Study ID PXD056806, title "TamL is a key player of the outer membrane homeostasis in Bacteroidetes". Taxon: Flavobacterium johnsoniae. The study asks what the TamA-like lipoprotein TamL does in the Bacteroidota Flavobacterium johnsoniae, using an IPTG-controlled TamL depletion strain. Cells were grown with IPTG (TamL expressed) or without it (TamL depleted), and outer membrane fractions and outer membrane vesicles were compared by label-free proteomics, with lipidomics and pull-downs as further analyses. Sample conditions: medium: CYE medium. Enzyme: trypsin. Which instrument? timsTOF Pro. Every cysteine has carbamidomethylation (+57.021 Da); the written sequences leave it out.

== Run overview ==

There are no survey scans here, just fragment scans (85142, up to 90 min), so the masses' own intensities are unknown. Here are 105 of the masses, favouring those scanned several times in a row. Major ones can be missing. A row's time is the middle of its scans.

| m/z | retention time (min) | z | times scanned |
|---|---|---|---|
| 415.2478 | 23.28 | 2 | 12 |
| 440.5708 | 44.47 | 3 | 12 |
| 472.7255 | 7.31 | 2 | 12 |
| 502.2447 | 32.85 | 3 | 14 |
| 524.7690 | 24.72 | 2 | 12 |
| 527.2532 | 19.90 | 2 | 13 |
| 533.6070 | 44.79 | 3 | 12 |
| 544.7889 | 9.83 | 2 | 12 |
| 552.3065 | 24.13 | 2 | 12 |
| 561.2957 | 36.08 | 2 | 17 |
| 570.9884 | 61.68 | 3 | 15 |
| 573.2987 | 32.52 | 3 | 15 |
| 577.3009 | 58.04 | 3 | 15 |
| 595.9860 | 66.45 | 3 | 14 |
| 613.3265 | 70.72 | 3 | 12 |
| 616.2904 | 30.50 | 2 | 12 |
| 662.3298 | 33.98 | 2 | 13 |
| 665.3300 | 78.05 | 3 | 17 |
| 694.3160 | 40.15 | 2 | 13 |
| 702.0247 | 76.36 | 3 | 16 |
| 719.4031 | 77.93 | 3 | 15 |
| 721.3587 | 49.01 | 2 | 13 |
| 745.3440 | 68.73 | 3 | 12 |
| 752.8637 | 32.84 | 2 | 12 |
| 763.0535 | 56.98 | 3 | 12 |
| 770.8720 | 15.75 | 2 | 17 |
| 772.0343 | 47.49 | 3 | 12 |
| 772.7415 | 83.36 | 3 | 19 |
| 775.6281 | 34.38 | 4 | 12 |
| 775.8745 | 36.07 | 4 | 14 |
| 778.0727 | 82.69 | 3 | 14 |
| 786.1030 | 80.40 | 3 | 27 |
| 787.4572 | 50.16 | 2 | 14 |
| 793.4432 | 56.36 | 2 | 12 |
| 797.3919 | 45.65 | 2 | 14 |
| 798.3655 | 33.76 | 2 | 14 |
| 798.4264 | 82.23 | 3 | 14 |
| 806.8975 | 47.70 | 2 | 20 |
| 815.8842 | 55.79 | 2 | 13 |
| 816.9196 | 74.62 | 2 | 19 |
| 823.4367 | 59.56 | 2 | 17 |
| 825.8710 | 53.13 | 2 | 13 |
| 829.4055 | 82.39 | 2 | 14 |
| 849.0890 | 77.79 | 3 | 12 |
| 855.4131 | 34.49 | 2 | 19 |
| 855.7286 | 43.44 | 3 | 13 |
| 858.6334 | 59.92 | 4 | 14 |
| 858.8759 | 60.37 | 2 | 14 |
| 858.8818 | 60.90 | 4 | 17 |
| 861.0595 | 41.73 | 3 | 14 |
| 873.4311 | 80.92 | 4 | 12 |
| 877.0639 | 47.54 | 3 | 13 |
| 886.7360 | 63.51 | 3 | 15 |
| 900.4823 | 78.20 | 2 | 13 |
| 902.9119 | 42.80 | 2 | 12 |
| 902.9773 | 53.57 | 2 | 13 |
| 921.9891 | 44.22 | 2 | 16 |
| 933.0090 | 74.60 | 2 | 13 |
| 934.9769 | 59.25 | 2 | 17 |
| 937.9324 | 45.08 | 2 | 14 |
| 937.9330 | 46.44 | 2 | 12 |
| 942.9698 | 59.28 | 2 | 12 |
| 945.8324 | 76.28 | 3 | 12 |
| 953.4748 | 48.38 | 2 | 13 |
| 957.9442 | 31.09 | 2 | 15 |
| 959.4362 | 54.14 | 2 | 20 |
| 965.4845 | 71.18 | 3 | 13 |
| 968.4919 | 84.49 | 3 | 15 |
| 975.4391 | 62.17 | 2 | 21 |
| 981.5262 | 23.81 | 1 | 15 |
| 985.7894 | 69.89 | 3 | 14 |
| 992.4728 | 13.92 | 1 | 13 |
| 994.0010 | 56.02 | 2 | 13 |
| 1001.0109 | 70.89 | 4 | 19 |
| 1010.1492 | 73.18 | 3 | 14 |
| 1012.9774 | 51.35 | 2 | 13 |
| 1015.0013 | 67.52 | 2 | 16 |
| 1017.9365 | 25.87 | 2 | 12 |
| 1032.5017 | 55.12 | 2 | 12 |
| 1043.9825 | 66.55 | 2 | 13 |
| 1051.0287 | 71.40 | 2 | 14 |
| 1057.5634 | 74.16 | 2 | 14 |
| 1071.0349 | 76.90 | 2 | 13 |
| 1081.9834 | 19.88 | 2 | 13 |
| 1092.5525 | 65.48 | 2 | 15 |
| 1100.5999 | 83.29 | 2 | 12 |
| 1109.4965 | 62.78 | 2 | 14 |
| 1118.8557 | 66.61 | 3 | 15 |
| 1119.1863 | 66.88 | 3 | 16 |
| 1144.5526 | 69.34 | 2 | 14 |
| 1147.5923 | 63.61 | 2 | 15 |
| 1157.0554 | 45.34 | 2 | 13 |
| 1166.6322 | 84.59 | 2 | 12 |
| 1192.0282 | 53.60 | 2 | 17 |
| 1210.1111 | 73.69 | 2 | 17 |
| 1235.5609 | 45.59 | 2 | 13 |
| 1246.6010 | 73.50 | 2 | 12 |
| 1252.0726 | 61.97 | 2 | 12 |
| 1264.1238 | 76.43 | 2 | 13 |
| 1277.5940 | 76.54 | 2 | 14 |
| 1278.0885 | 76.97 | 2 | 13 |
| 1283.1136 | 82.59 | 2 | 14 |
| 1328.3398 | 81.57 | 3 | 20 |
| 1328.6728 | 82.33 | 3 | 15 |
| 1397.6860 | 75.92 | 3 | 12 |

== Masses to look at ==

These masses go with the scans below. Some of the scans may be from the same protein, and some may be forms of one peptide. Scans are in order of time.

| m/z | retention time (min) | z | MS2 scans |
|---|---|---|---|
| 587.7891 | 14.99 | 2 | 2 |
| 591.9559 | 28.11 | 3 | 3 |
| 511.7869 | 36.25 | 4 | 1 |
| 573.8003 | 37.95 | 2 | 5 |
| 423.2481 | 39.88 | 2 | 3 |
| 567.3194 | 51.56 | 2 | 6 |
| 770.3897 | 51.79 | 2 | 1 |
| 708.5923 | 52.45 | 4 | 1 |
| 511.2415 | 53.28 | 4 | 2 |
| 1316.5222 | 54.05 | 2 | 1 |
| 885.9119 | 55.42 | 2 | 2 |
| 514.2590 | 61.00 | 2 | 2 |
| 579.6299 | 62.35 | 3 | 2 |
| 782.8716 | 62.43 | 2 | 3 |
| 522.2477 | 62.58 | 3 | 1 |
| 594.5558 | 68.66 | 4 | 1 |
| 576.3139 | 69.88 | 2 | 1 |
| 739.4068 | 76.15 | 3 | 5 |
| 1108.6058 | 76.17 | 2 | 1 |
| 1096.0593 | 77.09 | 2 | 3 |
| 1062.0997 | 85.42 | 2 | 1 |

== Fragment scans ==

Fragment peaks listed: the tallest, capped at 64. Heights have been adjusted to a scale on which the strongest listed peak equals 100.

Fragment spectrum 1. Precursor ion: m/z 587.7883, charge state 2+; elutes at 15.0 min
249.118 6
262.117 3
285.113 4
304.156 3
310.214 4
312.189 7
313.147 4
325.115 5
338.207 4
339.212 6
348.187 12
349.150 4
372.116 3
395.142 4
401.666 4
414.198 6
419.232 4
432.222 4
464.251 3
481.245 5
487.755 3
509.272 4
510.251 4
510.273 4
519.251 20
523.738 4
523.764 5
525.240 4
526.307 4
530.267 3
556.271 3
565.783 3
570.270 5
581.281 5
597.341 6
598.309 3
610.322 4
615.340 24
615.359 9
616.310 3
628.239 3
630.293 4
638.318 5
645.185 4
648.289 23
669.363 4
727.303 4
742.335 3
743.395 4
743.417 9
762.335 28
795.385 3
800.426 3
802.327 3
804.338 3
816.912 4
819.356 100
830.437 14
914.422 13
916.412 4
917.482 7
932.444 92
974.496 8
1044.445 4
Matched peaks: {"304.156": "y2", "432.222": "y3", "519.251": "y4", "648.289": "y5", "762.335": "y6", "819.356": "y7", "932.444": "y8", "630.293": "y5-H2O", "802.327": "y7-NH3", "401.666": "y7-NH3^2", "914.422": "y8-H2O", "338.207": "b3-H2O", "509.272": "b5-H2O", "510.251": "b5-NH3", "638.318": "b6-H2O", "414.198": "int IGNE"}
Possible identities:
1. EIIGNESQER (prob. 0.99)
Protein: Phosphoribosylformylglycinamidine synthase (purL, A5FAQ1)

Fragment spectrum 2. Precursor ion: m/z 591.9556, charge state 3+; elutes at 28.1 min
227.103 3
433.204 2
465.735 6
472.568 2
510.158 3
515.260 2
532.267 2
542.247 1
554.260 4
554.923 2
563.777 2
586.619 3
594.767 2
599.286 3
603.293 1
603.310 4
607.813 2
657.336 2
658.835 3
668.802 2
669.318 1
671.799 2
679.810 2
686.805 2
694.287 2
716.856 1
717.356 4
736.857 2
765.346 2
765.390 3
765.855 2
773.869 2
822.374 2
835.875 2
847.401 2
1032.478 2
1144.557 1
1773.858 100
Matched peaks: {"433.204": "y3", "532.267": "y4", "603.310": "y5", "717.356": "y6", "1032.478": "y8", "658.835": "y10^2", "773.869": "y12^2", "554.260": "y13^3", "765.346": "y12-NH3^2", "822.374": "y13-NH3^2", "1773.858": "p", "765.855": "y12-NH3^2 M+1"}
Possible identities:
1. LNDDRKWENAVEER (prob. 0.90)
Protein: Phosphoribosylformylglycinamidine synthase (purL, A5FAQ1)

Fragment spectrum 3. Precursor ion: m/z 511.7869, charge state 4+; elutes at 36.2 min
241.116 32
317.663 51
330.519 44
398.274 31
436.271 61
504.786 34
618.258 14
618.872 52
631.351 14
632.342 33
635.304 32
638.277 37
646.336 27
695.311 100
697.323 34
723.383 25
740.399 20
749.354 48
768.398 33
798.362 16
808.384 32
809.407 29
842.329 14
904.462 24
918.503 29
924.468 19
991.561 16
Matched peaks: {"638.277": "y5", "695.311": "y6", "808.384": "y7", "618.872": "b11^2", "904.462": "y8-NH3"}
Possible identities:
1. KKPQEGDKIVILGGENYR (prob. 0.60)
2. something unlisted (prob. 0.40)
Protein: Phosphoribosylformylglycinamidine synthase (purL, A5FAQ1), if the peptide is right

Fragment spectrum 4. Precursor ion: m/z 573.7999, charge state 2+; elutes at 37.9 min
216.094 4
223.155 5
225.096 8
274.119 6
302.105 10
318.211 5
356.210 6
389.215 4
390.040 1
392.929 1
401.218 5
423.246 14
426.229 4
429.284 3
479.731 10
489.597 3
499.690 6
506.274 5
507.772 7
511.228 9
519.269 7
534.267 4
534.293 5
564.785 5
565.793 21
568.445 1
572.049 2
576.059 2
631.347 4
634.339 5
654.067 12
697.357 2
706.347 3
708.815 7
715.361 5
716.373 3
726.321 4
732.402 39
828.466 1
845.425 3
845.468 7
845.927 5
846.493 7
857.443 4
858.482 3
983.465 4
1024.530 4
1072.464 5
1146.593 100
Matched peaks: {"389.215": "y3", "631.347": "y5", "732.402": "y6", "845.468": "y7", "423.246": "y7^2", "857.443": "b7", "715.361": "y6-NH3", "828.466": "y7-NH3", "507.772": "y8-NH3^2", "274.119": "a2", "564.785": "p-H2O^2", "1146.593": "p", "401.218": "int WLT"}
Possible identities:
1. DWLTNKVDR (prob. 0.99)
Protein: Phosphoribosylformylglycinamidine synthase (purL, A5FAQ1)

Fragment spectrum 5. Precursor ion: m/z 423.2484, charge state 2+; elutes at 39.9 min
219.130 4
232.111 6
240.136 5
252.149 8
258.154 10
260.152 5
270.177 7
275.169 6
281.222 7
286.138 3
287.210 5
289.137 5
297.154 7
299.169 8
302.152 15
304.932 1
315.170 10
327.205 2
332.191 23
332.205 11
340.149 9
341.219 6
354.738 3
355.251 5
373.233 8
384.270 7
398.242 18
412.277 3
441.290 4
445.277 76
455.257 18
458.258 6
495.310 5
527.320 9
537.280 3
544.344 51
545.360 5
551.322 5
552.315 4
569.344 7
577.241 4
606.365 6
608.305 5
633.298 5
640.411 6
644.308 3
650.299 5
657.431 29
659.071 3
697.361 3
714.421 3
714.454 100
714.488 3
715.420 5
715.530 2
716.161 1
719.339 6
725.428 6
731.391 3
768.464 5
Matched peaks: {"275.169": "y2", "332.191": "y3", "445.277": "y4", "544.344": "y5", "657.431": "y6", "714.454": "y7", "302.152": "b3", "315.170": "y3-NH3", "527.320": "y5-NH3", "640.411": "y6-NH3", "299.169": "int IGQ", "398.242": "int VIGQ"}
Possible identities:
1. MGLVIGQK (prob. 0.99)
Protein: Phosphoribosylformylglycinamidine synthase (purL, A5FAQ1)

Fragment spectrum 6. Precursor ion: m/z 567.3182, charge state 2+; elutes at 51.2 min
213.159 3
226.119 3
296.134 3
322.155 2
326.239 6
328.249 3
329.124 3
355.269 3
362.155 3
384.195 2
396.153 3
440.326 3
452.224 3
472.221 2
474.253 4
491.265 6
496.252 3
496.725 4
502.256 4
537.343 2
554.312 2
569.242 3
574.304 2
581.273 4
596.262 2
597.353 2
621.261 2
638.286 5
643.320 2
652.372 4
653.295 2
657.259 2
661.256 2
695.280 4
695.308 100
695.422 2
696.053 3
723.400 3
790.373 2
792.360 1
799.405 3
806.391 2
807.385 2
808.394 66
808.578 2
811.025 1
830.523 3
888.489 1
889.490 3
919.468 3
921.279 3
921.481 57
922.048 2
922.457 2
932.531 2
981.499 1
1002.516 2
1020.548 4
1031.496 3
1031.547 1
Matched peaks: {"452.224": "y3", "581.273": "y4", "638.286": "y5", "695.308": "y6", "808.394": "y7", "921.481": "y8", "1020.548": "y9", "213.159": "b2", "326.239": "b3", "621.261": "y5-NH3", "790.373": "y7-H2O", "502.256": "y9-NH3^2"}
Possible identities:
1. IVILGGENYR (prob. 0.99)
Protein: Phosphoribosylformylglycinamidine synthase (purL, A5FAQ1)

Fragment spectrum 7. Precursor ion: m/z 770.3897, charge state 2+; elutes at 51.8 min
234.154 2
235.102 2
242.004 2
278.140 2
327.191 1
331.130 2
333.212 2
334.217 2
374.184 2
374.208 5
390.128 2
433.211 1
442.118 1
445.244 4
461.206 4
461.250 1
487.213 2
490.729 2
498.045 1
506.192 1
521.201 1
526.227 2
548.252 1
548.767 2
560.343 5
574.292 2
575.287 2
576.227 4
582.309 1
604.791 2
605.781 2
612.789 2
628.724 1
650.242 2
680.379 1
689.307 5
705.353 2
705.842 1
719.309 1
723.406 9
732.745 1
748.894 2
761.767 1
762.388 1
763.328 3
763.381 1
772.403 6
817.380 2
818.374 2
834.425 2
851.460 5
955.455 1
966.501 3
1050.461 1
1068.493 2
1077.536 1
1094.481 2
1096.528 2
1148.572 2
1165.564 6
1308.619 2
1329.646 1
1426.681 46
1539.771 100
Matched peaks: {"333.212": "y3", "560.343": "y5", "723.406": "y6", "851.460": "y7", "966.501": "y8", "1329.646": "y11", "1426.681": "y12", "374.208": "b3", "445.244": "b4", "574.292": "b5", "689.307": "b6", "817.380": "b7", "1094.481": "b9", "834.425": "y7-NH3", "1077.536": "y9-H2O", "1148.572": "y10-H2O", "1539.771": "p", "461.206": "int PYAE", "521.201": "int DQYN", "576.227": "int PYAED"}
Possible identities:
1. LPYAEDQYNIVSK (prob. 0.99)
Protein: Phosphoribosylformylglycinamidine synthase (purL, A5FAQ1)

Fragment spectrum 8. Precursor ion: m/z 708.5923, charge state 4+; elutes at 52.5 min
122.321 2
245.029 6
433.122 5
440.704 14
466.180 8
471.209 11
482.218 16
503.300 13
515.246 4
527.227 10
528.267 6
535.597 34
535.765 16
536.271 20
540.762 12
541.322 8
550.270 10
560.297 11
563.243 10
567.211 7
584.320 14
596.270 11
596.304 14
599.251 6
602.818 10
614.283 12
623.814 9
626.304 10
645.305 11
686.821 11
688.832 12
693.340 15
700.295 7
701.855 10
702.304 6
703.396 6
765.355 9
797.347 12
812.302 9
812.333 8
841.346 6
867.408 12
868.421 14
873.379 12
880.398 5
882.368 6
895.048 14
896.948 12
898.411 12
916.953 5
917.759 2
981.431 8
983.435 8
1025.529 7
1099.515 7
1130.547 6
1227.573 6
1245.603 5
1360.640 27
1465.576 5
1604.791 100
Matched peaks: {"623.814": "y13^2", "1360.640": "y14", "1604.791": "y16", "535.597": "y16^3", "867.408": "y17^2", "916.953": "y18^2", "645.305": "y19^3", "700.295": "b6", "797.347": "b7", "898.411": "b8", "1227.573": "b11", "614.283": "b11^2", "541.322": "y4-H2O", "880.398": "b8-H2O", "440.704": "b8-H2O^2", "981.431": "b9-H2O", "540.762": "b10-H2O^2", "528.267": "int PTTVE"}
Possible identities:
1. AETHNFPTTVEPFNGAATGSGGEIRDR (prob. 0.90)
Protein: Phosphoribosylformylglycinamidine synthase (purL, A5FAQ1)

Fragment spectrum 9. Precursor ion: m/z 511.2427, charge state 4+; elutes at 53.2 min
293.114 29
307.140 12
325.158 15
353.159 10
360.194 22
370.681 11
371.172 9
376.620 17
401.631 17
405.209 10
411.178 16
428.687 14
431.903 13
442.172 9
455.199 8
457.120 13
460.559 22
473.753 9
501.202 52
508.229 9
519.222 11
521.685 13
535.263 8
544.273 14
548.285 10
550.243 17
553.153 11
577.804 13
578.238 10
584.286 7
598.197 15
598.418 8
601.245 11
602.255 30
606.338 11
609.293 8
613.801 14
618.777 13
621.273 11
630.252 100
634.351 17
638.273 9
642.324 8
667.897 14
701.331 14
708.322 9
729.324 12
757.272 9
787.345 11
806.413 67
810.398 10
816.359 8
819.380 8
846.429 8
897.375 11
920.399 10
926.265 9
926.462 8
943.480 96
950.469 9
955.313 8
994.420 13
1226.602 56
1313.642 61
Matched peaks: {"360.194": "y3", "606.338": "y5", "806.413": "y7", "943.480": "y8", "1226.602": "y10", "613.801": "y10^2", "1313.642": "y11", "501.202": "b4", "630.252": "b5", "729.324": "b6", "816.359": "b7", "550.243": "b9^2", "618.777": "b10^2", "926.462": "y8-NH3", "602.255": "a5", "353.159": "int SPW-H2O", "371.172": "int SPW", "508.229": "int SPWH"}
Possible identities:
1. DRNDEVSPWHEAFVNAR (prob. 0.99)
Protein: Phosphoribosylformylglycinamidine synthase (purL, A5FAQ1)

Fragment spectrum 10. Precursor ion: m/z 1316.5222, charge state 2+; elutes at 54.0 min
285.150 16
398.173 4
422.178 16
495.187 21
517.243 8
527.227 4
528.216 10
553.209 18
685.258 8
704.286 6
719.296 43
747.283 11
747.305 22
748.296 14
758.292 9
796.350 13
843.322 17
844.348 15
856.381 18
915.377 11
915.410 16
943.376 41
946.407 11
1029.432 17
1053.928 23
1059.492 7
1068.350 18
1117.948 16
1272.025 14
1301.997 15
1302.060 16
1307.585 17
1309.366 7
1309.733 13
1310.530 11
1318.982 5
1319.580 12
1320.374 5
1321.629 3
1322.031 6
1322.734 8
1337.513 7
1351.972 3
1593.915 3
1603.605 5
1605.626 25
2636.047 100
Matched peaks: {"422.178": "y3", "553.209": "y4", "1603.605": "y14", "943.376": "y17^2", "1117.948": "y20^2", "398.173": "b3", "747.305": "b6", "844.348": "b7", "915.377": "b8", "1029.432": "b9"}
Possible identities:
1. YAYEGYPANPNGSDYNTAMMCDK (prob. 0.90)
Protein: Phosphoribosylformylglycinamidine synthase (purL, A5FAQ1)

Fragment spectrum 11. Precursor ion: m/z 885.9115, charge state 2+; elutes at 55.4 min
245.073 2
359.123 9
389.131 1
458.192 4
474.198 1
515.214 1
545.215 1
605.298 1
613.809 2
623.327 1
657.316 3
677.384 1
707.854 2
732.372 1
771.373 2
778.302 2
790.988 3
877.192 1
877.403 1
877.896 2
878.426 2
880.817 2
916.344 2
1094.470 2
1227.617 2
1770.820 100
Against scan 9, this peptide measures about 271.13 Da lighter. Recurring here: that scan's y10^2. Moved by the same mass: that scan's b5 to 359.123 (b3 here), b6 to 458.192 (b4 here), b7 to 545.215 (b5 here).
Matched peaks: {"677.384": "y6", "613.809": "y10^2", "657.316": "y11^2", "771.373": "y13^2", "359.123": "b3", "458.192": "b4", "545.215": "b5", "1094.470": "b9", "605.298": "y10-NH3^2", "474.198": "b8-H2O^2", "877.403": "p-NH3^2", "1770.820": "p"}
Possible identities:
1. NDEVSPWHEAFVNAR (prob. 0.90)
Protein: Phosphoribosylformylglycinamidine synthase (purL, A5FAQ1)

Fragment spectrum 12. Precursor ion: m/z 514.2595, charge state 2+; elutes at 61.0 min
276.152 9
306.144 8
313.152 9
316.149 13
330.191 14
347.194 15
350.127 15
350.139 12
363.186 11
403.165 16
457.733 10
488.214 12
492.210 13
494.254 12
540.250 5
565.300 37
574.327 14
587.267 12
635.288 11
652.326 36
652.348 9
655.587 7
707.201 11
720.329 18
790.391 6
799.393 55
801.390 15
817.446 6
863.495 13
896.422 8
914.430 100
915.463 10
Matched peaks: {"276.152": "y2", "347.194": "y3", "494.254": "y4", "565.300": "y5", "652.326": "y6", "799.393": "y7", "914.430": "y8", "635.288": "y6-NH3", "896.422": "y8-H2O", "306.144": "int FSA"}
Possible identities:
1. IDFSAFAEK (prob. 0.99)
Protein: Phosphoribosylformylglycinamidine synthase (purL, A5FAQ1)

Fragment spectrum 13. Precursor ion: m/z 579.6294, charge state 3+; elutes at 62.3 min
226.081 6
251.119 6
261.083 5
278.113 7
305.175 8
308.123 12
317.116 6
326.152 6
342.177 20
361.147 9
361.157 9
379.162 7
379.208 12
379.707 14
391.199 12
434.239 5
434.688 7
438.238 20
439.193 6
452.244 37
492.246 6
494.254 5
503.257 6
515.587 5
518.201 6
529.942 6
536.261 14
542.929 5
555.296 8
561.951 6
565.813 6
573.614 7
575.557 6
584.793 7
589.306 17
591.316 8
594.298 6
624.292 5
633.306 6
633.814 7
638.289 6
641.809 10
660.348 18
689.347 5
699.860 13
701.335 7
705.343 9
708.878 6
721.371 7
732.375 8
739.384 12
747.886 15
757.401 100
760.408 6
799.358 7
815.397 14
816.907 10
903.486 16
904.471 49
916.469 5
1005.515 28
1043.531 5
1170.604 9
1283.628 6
Matched peaks: {"452.244": "y4", "589.306": "y5", "660.348": "y6", "757.401": "y7", "379.208": "y7^2", "904.471": "y8", "1005.515": "y9", "503.257": "y9^2", "584.793": "y10^2", "641.809": "y11^2", "747.886": "y13^2", "342.177": "b3", "732.375": "b6", "434.239": "y4-H2O", "739.384": "y7-H2O", "494.254": "y9-H2O^2", "633.306": "y11-NH3^2", "689.347": "y12-H2O^2", "226.081": "b2-NH3", "438.238": "b4-NH3", "815.397": "b7-H2O", "278.113": "int NY", "379.162": "int NYT", "391.199": "int LNY", "492.246": "int LNYT"}
Possible identities:
1. NQVLNYTFPAHFTGK (prob. 0.99)
Protein: Phosphoribosylformylglycinamidine synthase (purL, A5FAQ1)

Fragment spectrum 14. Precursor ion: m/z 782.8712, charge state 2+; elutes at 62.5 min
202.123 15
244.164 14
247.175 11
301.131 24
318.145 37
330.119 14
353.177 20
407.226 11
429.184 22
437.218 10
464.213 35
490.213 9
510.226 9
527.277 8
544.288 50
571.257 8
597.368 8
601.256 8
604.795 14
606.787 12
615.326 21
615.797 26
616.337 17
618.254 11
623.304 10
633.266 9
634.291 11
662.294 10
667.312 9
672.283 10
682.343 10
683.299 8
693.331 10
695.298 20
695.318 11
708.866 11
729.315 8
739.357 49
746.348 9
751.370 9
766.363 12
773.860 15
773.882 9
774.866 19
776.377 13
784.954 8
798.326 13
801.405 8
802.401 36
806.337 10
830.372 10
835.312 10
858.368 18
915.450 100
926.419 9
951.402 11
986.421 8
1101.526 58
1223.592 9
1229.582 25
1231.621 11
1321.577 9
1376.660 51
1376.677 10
Matched peaks: {"244.164": "y2", "407.226": "y3", "544.288": "y4", "615.326": "y5", "801.405": "y6", "915.450": "y7", "1101.526": "y8", "1229.582": "y9", "1376.660": "y10", "739.357": "y11^2", "464.213": "b4", "1321.577": "b10", "606.787": "y9-NH3^2", "318.145": "b3-H2O", "633.266": "b5-NH3", "773.860": "p-H2O^2", "301.131": "int WN"}
Possible identities:
1. STFQWNWAHYPK (prob. 0.99)
Protein: Phosphoribosylformylglycinamidine synthase (purL, A5FAQ1)

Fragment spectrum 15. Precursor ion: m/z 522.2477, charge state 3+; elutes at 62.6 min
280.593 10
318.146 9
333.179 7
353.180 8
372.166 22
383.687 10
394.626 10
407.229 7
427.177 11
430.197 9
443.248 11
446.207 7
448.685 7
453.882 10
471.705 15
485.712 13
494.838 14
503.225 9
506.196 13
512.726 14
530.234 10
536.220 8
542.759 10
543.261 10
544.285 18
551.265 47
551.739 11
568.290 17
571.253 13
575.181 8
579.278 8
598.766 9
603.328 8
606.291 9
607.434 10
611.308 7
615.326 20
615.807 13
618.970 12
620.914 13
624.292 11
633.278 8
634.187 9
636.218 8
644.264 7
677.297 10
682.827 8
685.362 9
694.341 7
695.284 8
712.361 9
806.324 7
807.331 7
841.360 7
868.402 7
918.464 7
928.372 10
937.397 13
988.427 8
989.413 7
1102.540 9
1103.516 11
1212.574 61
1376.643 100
Same neutral mass as scan 14, in a different charge state and at about the same time. Shared peaks include scan 14's y3, y4, y5 and y10.
Matched peaks: {"407.229": "y3", "544.285": "y4", "615.326": "y5", "551.265": "y8^2", "1376.643": "y10", "542.759": "y8-NH3^2", "1212.574": "y9-NH3", "318.146": "b3-H2O", "446.207": "b4-H2O", "571.253": "b9-NH3^2", "372.166": "int NWA", "543.261": "y8-NH3^2 M+1"}
Possible identities:
1. STFQWNWAHYPK (prob. 0.90)
Protein: Phosphoribosylformylglycinamidine synthase (purL, A5FAQ1)

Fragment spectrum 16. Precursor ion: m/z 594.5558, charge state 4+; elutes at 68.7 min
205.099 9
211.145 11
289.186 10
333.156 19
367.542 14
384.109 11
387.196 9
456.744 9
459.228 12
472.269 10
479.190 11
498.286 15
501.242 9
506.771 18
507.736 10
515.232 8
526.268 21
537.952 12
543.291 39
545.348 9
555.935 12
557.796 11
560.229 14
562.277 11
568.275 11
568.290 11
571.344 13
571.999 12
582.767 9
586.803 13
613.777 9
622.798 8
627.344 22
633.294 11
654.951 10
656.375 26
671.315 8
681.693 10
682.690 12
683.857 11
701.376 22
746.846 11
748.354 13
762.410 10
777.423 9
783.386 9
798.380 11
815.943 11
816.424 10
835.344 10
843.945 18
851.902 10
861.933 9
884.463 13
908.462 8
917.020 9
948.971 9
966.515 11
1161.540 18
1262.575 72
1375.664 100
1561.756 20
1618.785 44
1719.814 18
Matched peaks: {"748.354": "y6", "507.736": "y8^2", "1161.540": "y9", "1262.575": "y10", "1375.664": "y11", "459.228": "y11^3", "1561.756": "y13", "1618.785": "y14", "1719.814": "y15", "681.693": "y18^3", "205.099": "b2", "333.156": "b3", "543.291": "b5", "656.375": "b6", "622.798": "y10-H2O^2", "851.902": "y15-NH3^2", "908.462": "y16-NH3^2", "526.268": "b5-NH3", "884.463": "b9-NH3", "211.145": "int PL"}
Possible identities:
1. FGQPLITGSVLTFEHSENDRK (prob. 0.99)
Protein: Phosphoribosylformylglycinamidine synthase (purL, A5FAQ1)

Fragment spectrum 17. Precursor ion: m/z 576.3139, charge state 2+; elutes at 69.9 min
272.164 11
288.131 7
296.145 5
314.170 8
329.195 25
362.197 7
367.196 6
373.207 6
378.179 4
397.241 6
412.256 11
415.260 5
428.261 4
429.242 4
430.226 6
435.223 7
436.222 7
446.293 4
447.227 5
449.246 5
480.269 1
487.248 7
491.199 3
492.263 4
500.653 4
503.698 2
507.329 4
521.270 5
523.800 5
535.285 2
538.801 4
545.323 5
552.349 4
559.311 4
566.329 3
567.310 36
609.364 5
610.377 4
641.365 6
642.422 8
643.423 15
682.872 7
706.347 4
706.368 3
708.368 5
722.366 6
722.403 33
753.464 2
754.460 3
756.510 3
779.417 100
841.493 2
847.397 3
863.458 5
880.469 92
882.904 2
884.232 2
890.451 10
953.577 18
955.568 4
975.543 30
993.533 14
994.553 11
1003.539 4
Matched peaks: {"329.195": "y3", "428.261": "y4", "722.403": "y6", "779.417": "y7", "993.533": "y9", "272.164": "b3", "373.207": "b4", "430.226": "b5", "880.469": "b9", "863.458": "y8-NH3", "975.543": "y9-H2O", "523.800": "y10-H2O^2", "706.347": "b7-H2O", "567.310": "p-H2O^2"}
Possible identities:
1. SALTGFFVGPR (prob. 0.99)
Protein: Phosphoribosylformylglycinamidine synthase (purL, A5FAQ1)

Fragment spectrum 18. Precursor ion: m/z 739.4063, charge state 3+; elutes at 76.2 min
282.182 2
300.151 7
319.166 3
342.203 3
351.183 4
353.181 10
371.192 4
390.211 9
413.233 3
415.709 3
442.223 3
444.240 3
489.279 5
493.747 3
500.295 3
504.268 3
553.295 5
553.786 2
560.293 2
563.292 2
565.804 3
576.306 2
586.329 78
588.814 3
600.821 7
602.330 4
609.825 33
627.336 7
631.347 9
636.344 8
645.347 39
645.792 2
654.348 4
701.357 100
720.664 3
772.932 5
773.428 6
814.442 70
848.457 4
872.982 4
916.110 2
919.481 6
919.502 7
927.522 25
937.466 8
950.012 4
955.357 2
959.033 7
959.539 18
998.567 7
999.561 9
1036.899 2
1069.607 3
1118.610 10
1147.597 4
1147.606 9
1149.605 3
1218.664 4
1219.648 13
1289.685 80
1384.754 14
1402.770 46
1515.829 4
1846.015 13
Matched peaks: {"319.166": "y3", "390.211": "y4", "489.279": "y5", "586.329": "y6", "701.357": "y7", "351.183": "y7^2", "814.442": "y8", "927.522": "y9", "998.567": "y10", "1069.607": "y11", "772.932": "y16^2", "872.982": "y18^2", "1846.015": "y19", "959.033": "y20^2", "300.151": "b3", "371.192": "b4", "937.466": "b10", "1147.606": "b12", "1218.664": "b13", "609.825": "b13^2", "1289.685": "b14", "645.347": "b14^2", "1402.770": "b15", "1515.829": "b16", "950.012": "y20-H2O^2", "353.181": "b4-H2O", "654.348": "b7-H2O", "919.481": "b10-H2O", "600.821": "b13-H2O^2", "636.344": "b14-H2O^2", "1384.754": "b15-H2O", "282.182": "int API", "342.203": "int LID", "773.428": "y16^2 M+1"}
Possible identities:
1. EGIATSIGHAPIAALIDPVAGSR (prob. 0.99)
Protein: Phosphoribosylformylglycinamidine synthase (purL, A5FAQ1)

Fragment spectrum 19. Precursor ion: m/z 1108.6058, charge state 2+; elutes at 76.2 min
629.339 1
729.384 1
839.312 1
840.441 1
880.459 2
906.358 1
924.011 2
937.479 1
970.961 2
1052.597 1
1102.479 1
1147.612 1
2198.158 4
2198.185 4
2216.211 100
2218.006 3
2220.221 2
Matched peaks: {"729.384": "b8", "937.479": "b10", "1147.612": "b12", "2216.211": "p"}
Possible identities:
1. EGIATSIGHAPIAALIDPVAGSR (prob. 0.60)
2. something unlisted (prob. 0.40)
Protein: Phosphoribosylformylglycinamidine synthase (purL, A5FAQ1), if the peptide is right

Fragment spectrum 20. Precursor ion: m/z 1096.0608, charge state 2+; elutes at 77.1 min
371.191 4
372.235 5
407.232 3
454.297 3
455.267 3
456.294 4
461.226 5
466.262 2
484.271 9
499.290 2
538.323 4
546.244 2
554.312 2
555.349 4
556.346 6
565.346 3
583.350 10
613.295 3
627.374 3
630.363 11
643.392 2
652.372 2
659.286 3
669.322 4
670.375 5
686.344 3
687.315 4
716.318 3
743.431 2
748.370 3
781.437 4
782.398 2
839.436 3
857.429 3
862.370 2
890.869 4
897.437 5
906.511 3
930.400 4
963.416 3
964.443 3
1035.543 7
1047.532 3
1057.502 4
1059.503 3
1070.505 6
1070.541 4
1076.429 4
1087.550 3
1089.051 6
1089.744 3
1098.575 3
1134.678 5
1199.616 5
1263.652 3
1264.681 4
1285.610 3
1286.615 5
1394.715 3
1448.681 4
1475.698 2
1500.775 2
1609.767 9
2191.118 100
Matched peaks: {"630.363": "y6", "743.431": "y7", "906.511": "y8", "1035.543": "y9", "1263.652": "y11", "583.350": "b6", "670.375": "b7", "1057.502": "b10", "1285.610": "b12", "1448.681": "b13", "499.290": "y5-NH3", "652.372": "b7-H2O", "555.349": "a6", "1087.550": "p-NH3^2", "2191.118": "p"}
Possible identities:
1. VEGLALSEEEVEYLNNLAAK (prob. 0.90)
Protein: Phosphoribosylformylglycinamidine synthase (purL, A5FAQ1)

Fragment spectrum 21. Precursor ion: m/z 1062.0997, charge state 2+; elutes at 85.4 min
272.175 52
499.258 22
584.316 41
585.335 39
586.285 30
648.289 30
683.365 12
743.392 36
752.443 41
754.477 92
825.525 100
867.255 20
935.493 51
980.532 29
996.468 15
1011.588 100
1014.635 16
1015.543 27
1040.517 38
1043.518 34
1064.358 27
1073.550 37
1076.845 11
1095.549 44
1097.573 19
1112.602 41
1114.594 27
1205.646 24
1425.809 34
Matched peaks: {"754.477": "y7", "825.525": "y8", "1011.588": "y9", "499.258": "b5", "586.285": "b6", "1112.602": "b11", "1095.549": "b11-NH3"}
Possible identities:
1. NAIAESLSNLVWAPIINGLK (prob. 0.90)
Protein: Phosphoribosylformylglycinamidine synthase (purL, A5FAQ1)

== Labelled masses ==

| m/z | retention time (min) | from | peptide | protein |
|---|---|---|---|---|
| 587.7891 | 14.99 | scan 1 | EIIGNESQER | purL |
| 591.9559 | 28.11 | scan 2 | LNDDRKWENAVEER | purL |
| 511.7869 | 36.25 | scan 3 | KKPQEGDKIVILGGENYR (uncertain) | purL, if the peptide is right |
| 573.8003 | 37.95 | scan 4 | DWLTNKVDR | purL |
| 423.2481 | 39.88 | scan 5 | MGLVIGQK | purL |
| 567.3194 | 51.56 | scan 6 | IVILGGENYR | purL |
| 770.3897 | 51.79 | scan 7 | LPYAEDQYNIVSK | purL |
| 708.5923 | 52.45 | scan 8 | AETHNFPTTVEPFNGAATGSGGEIRDR | purL |
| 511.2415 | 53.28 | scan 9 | DRNDEVSPWHEAFVNAR | purL |
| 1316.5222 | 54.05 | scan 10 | YAYEGYPANPNGSDYNTAMMCDK | purL |
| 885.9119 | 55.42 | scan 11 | NDEVSPWHEAFVNAR | purL |
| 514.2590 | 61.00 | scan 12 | IDFSAFAEK | purL |
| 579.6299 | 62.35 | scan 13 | NQVLNYTFPAHFTGK | purL |
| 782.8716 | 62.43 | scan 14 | STFQWNWAHYPK | purL |
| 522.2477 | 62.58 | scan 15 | STFQWNWAHYPK | purL |
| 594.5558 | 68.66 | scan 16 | FGQPLITGSVLTFEHSENDRK | purL |
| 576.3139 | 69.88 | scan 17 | SALTGFFVGPR | purL |
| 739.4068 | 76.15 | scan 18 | EGIATSIGHAPIAALIDPVAGSR | purL |
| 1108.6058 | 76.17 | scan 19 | EGIATSIGHAPIAALIDPVAGSR (uncertain) | purL, if the peptide is right |
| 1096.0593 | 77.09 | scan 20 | VEGLALSEEEVEYLNNLAAK | purL |
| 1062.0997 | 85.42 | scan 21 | NAIAESLSNLVWAPIINGLK | purL |

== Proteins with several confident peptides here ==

- Scans 1, 2, 4, 5, 6, 7, 8, 9, 10, 11, 12, 13, 14, 15, 16, 17, 18, 20 and 21: 18 peptides of Phosphoribosylformylglycinamidine synthase (purL, A5FAQ1). These scans cover residues 42-52, 128-147, 246-272, 295-308, 333-353, 385-394, 487-504, 596-604, 637-679, 850-858, 946-960, 1134-1169 and 1183-1211 of its 1217 residues. Scans 3 and 19 may belong here too.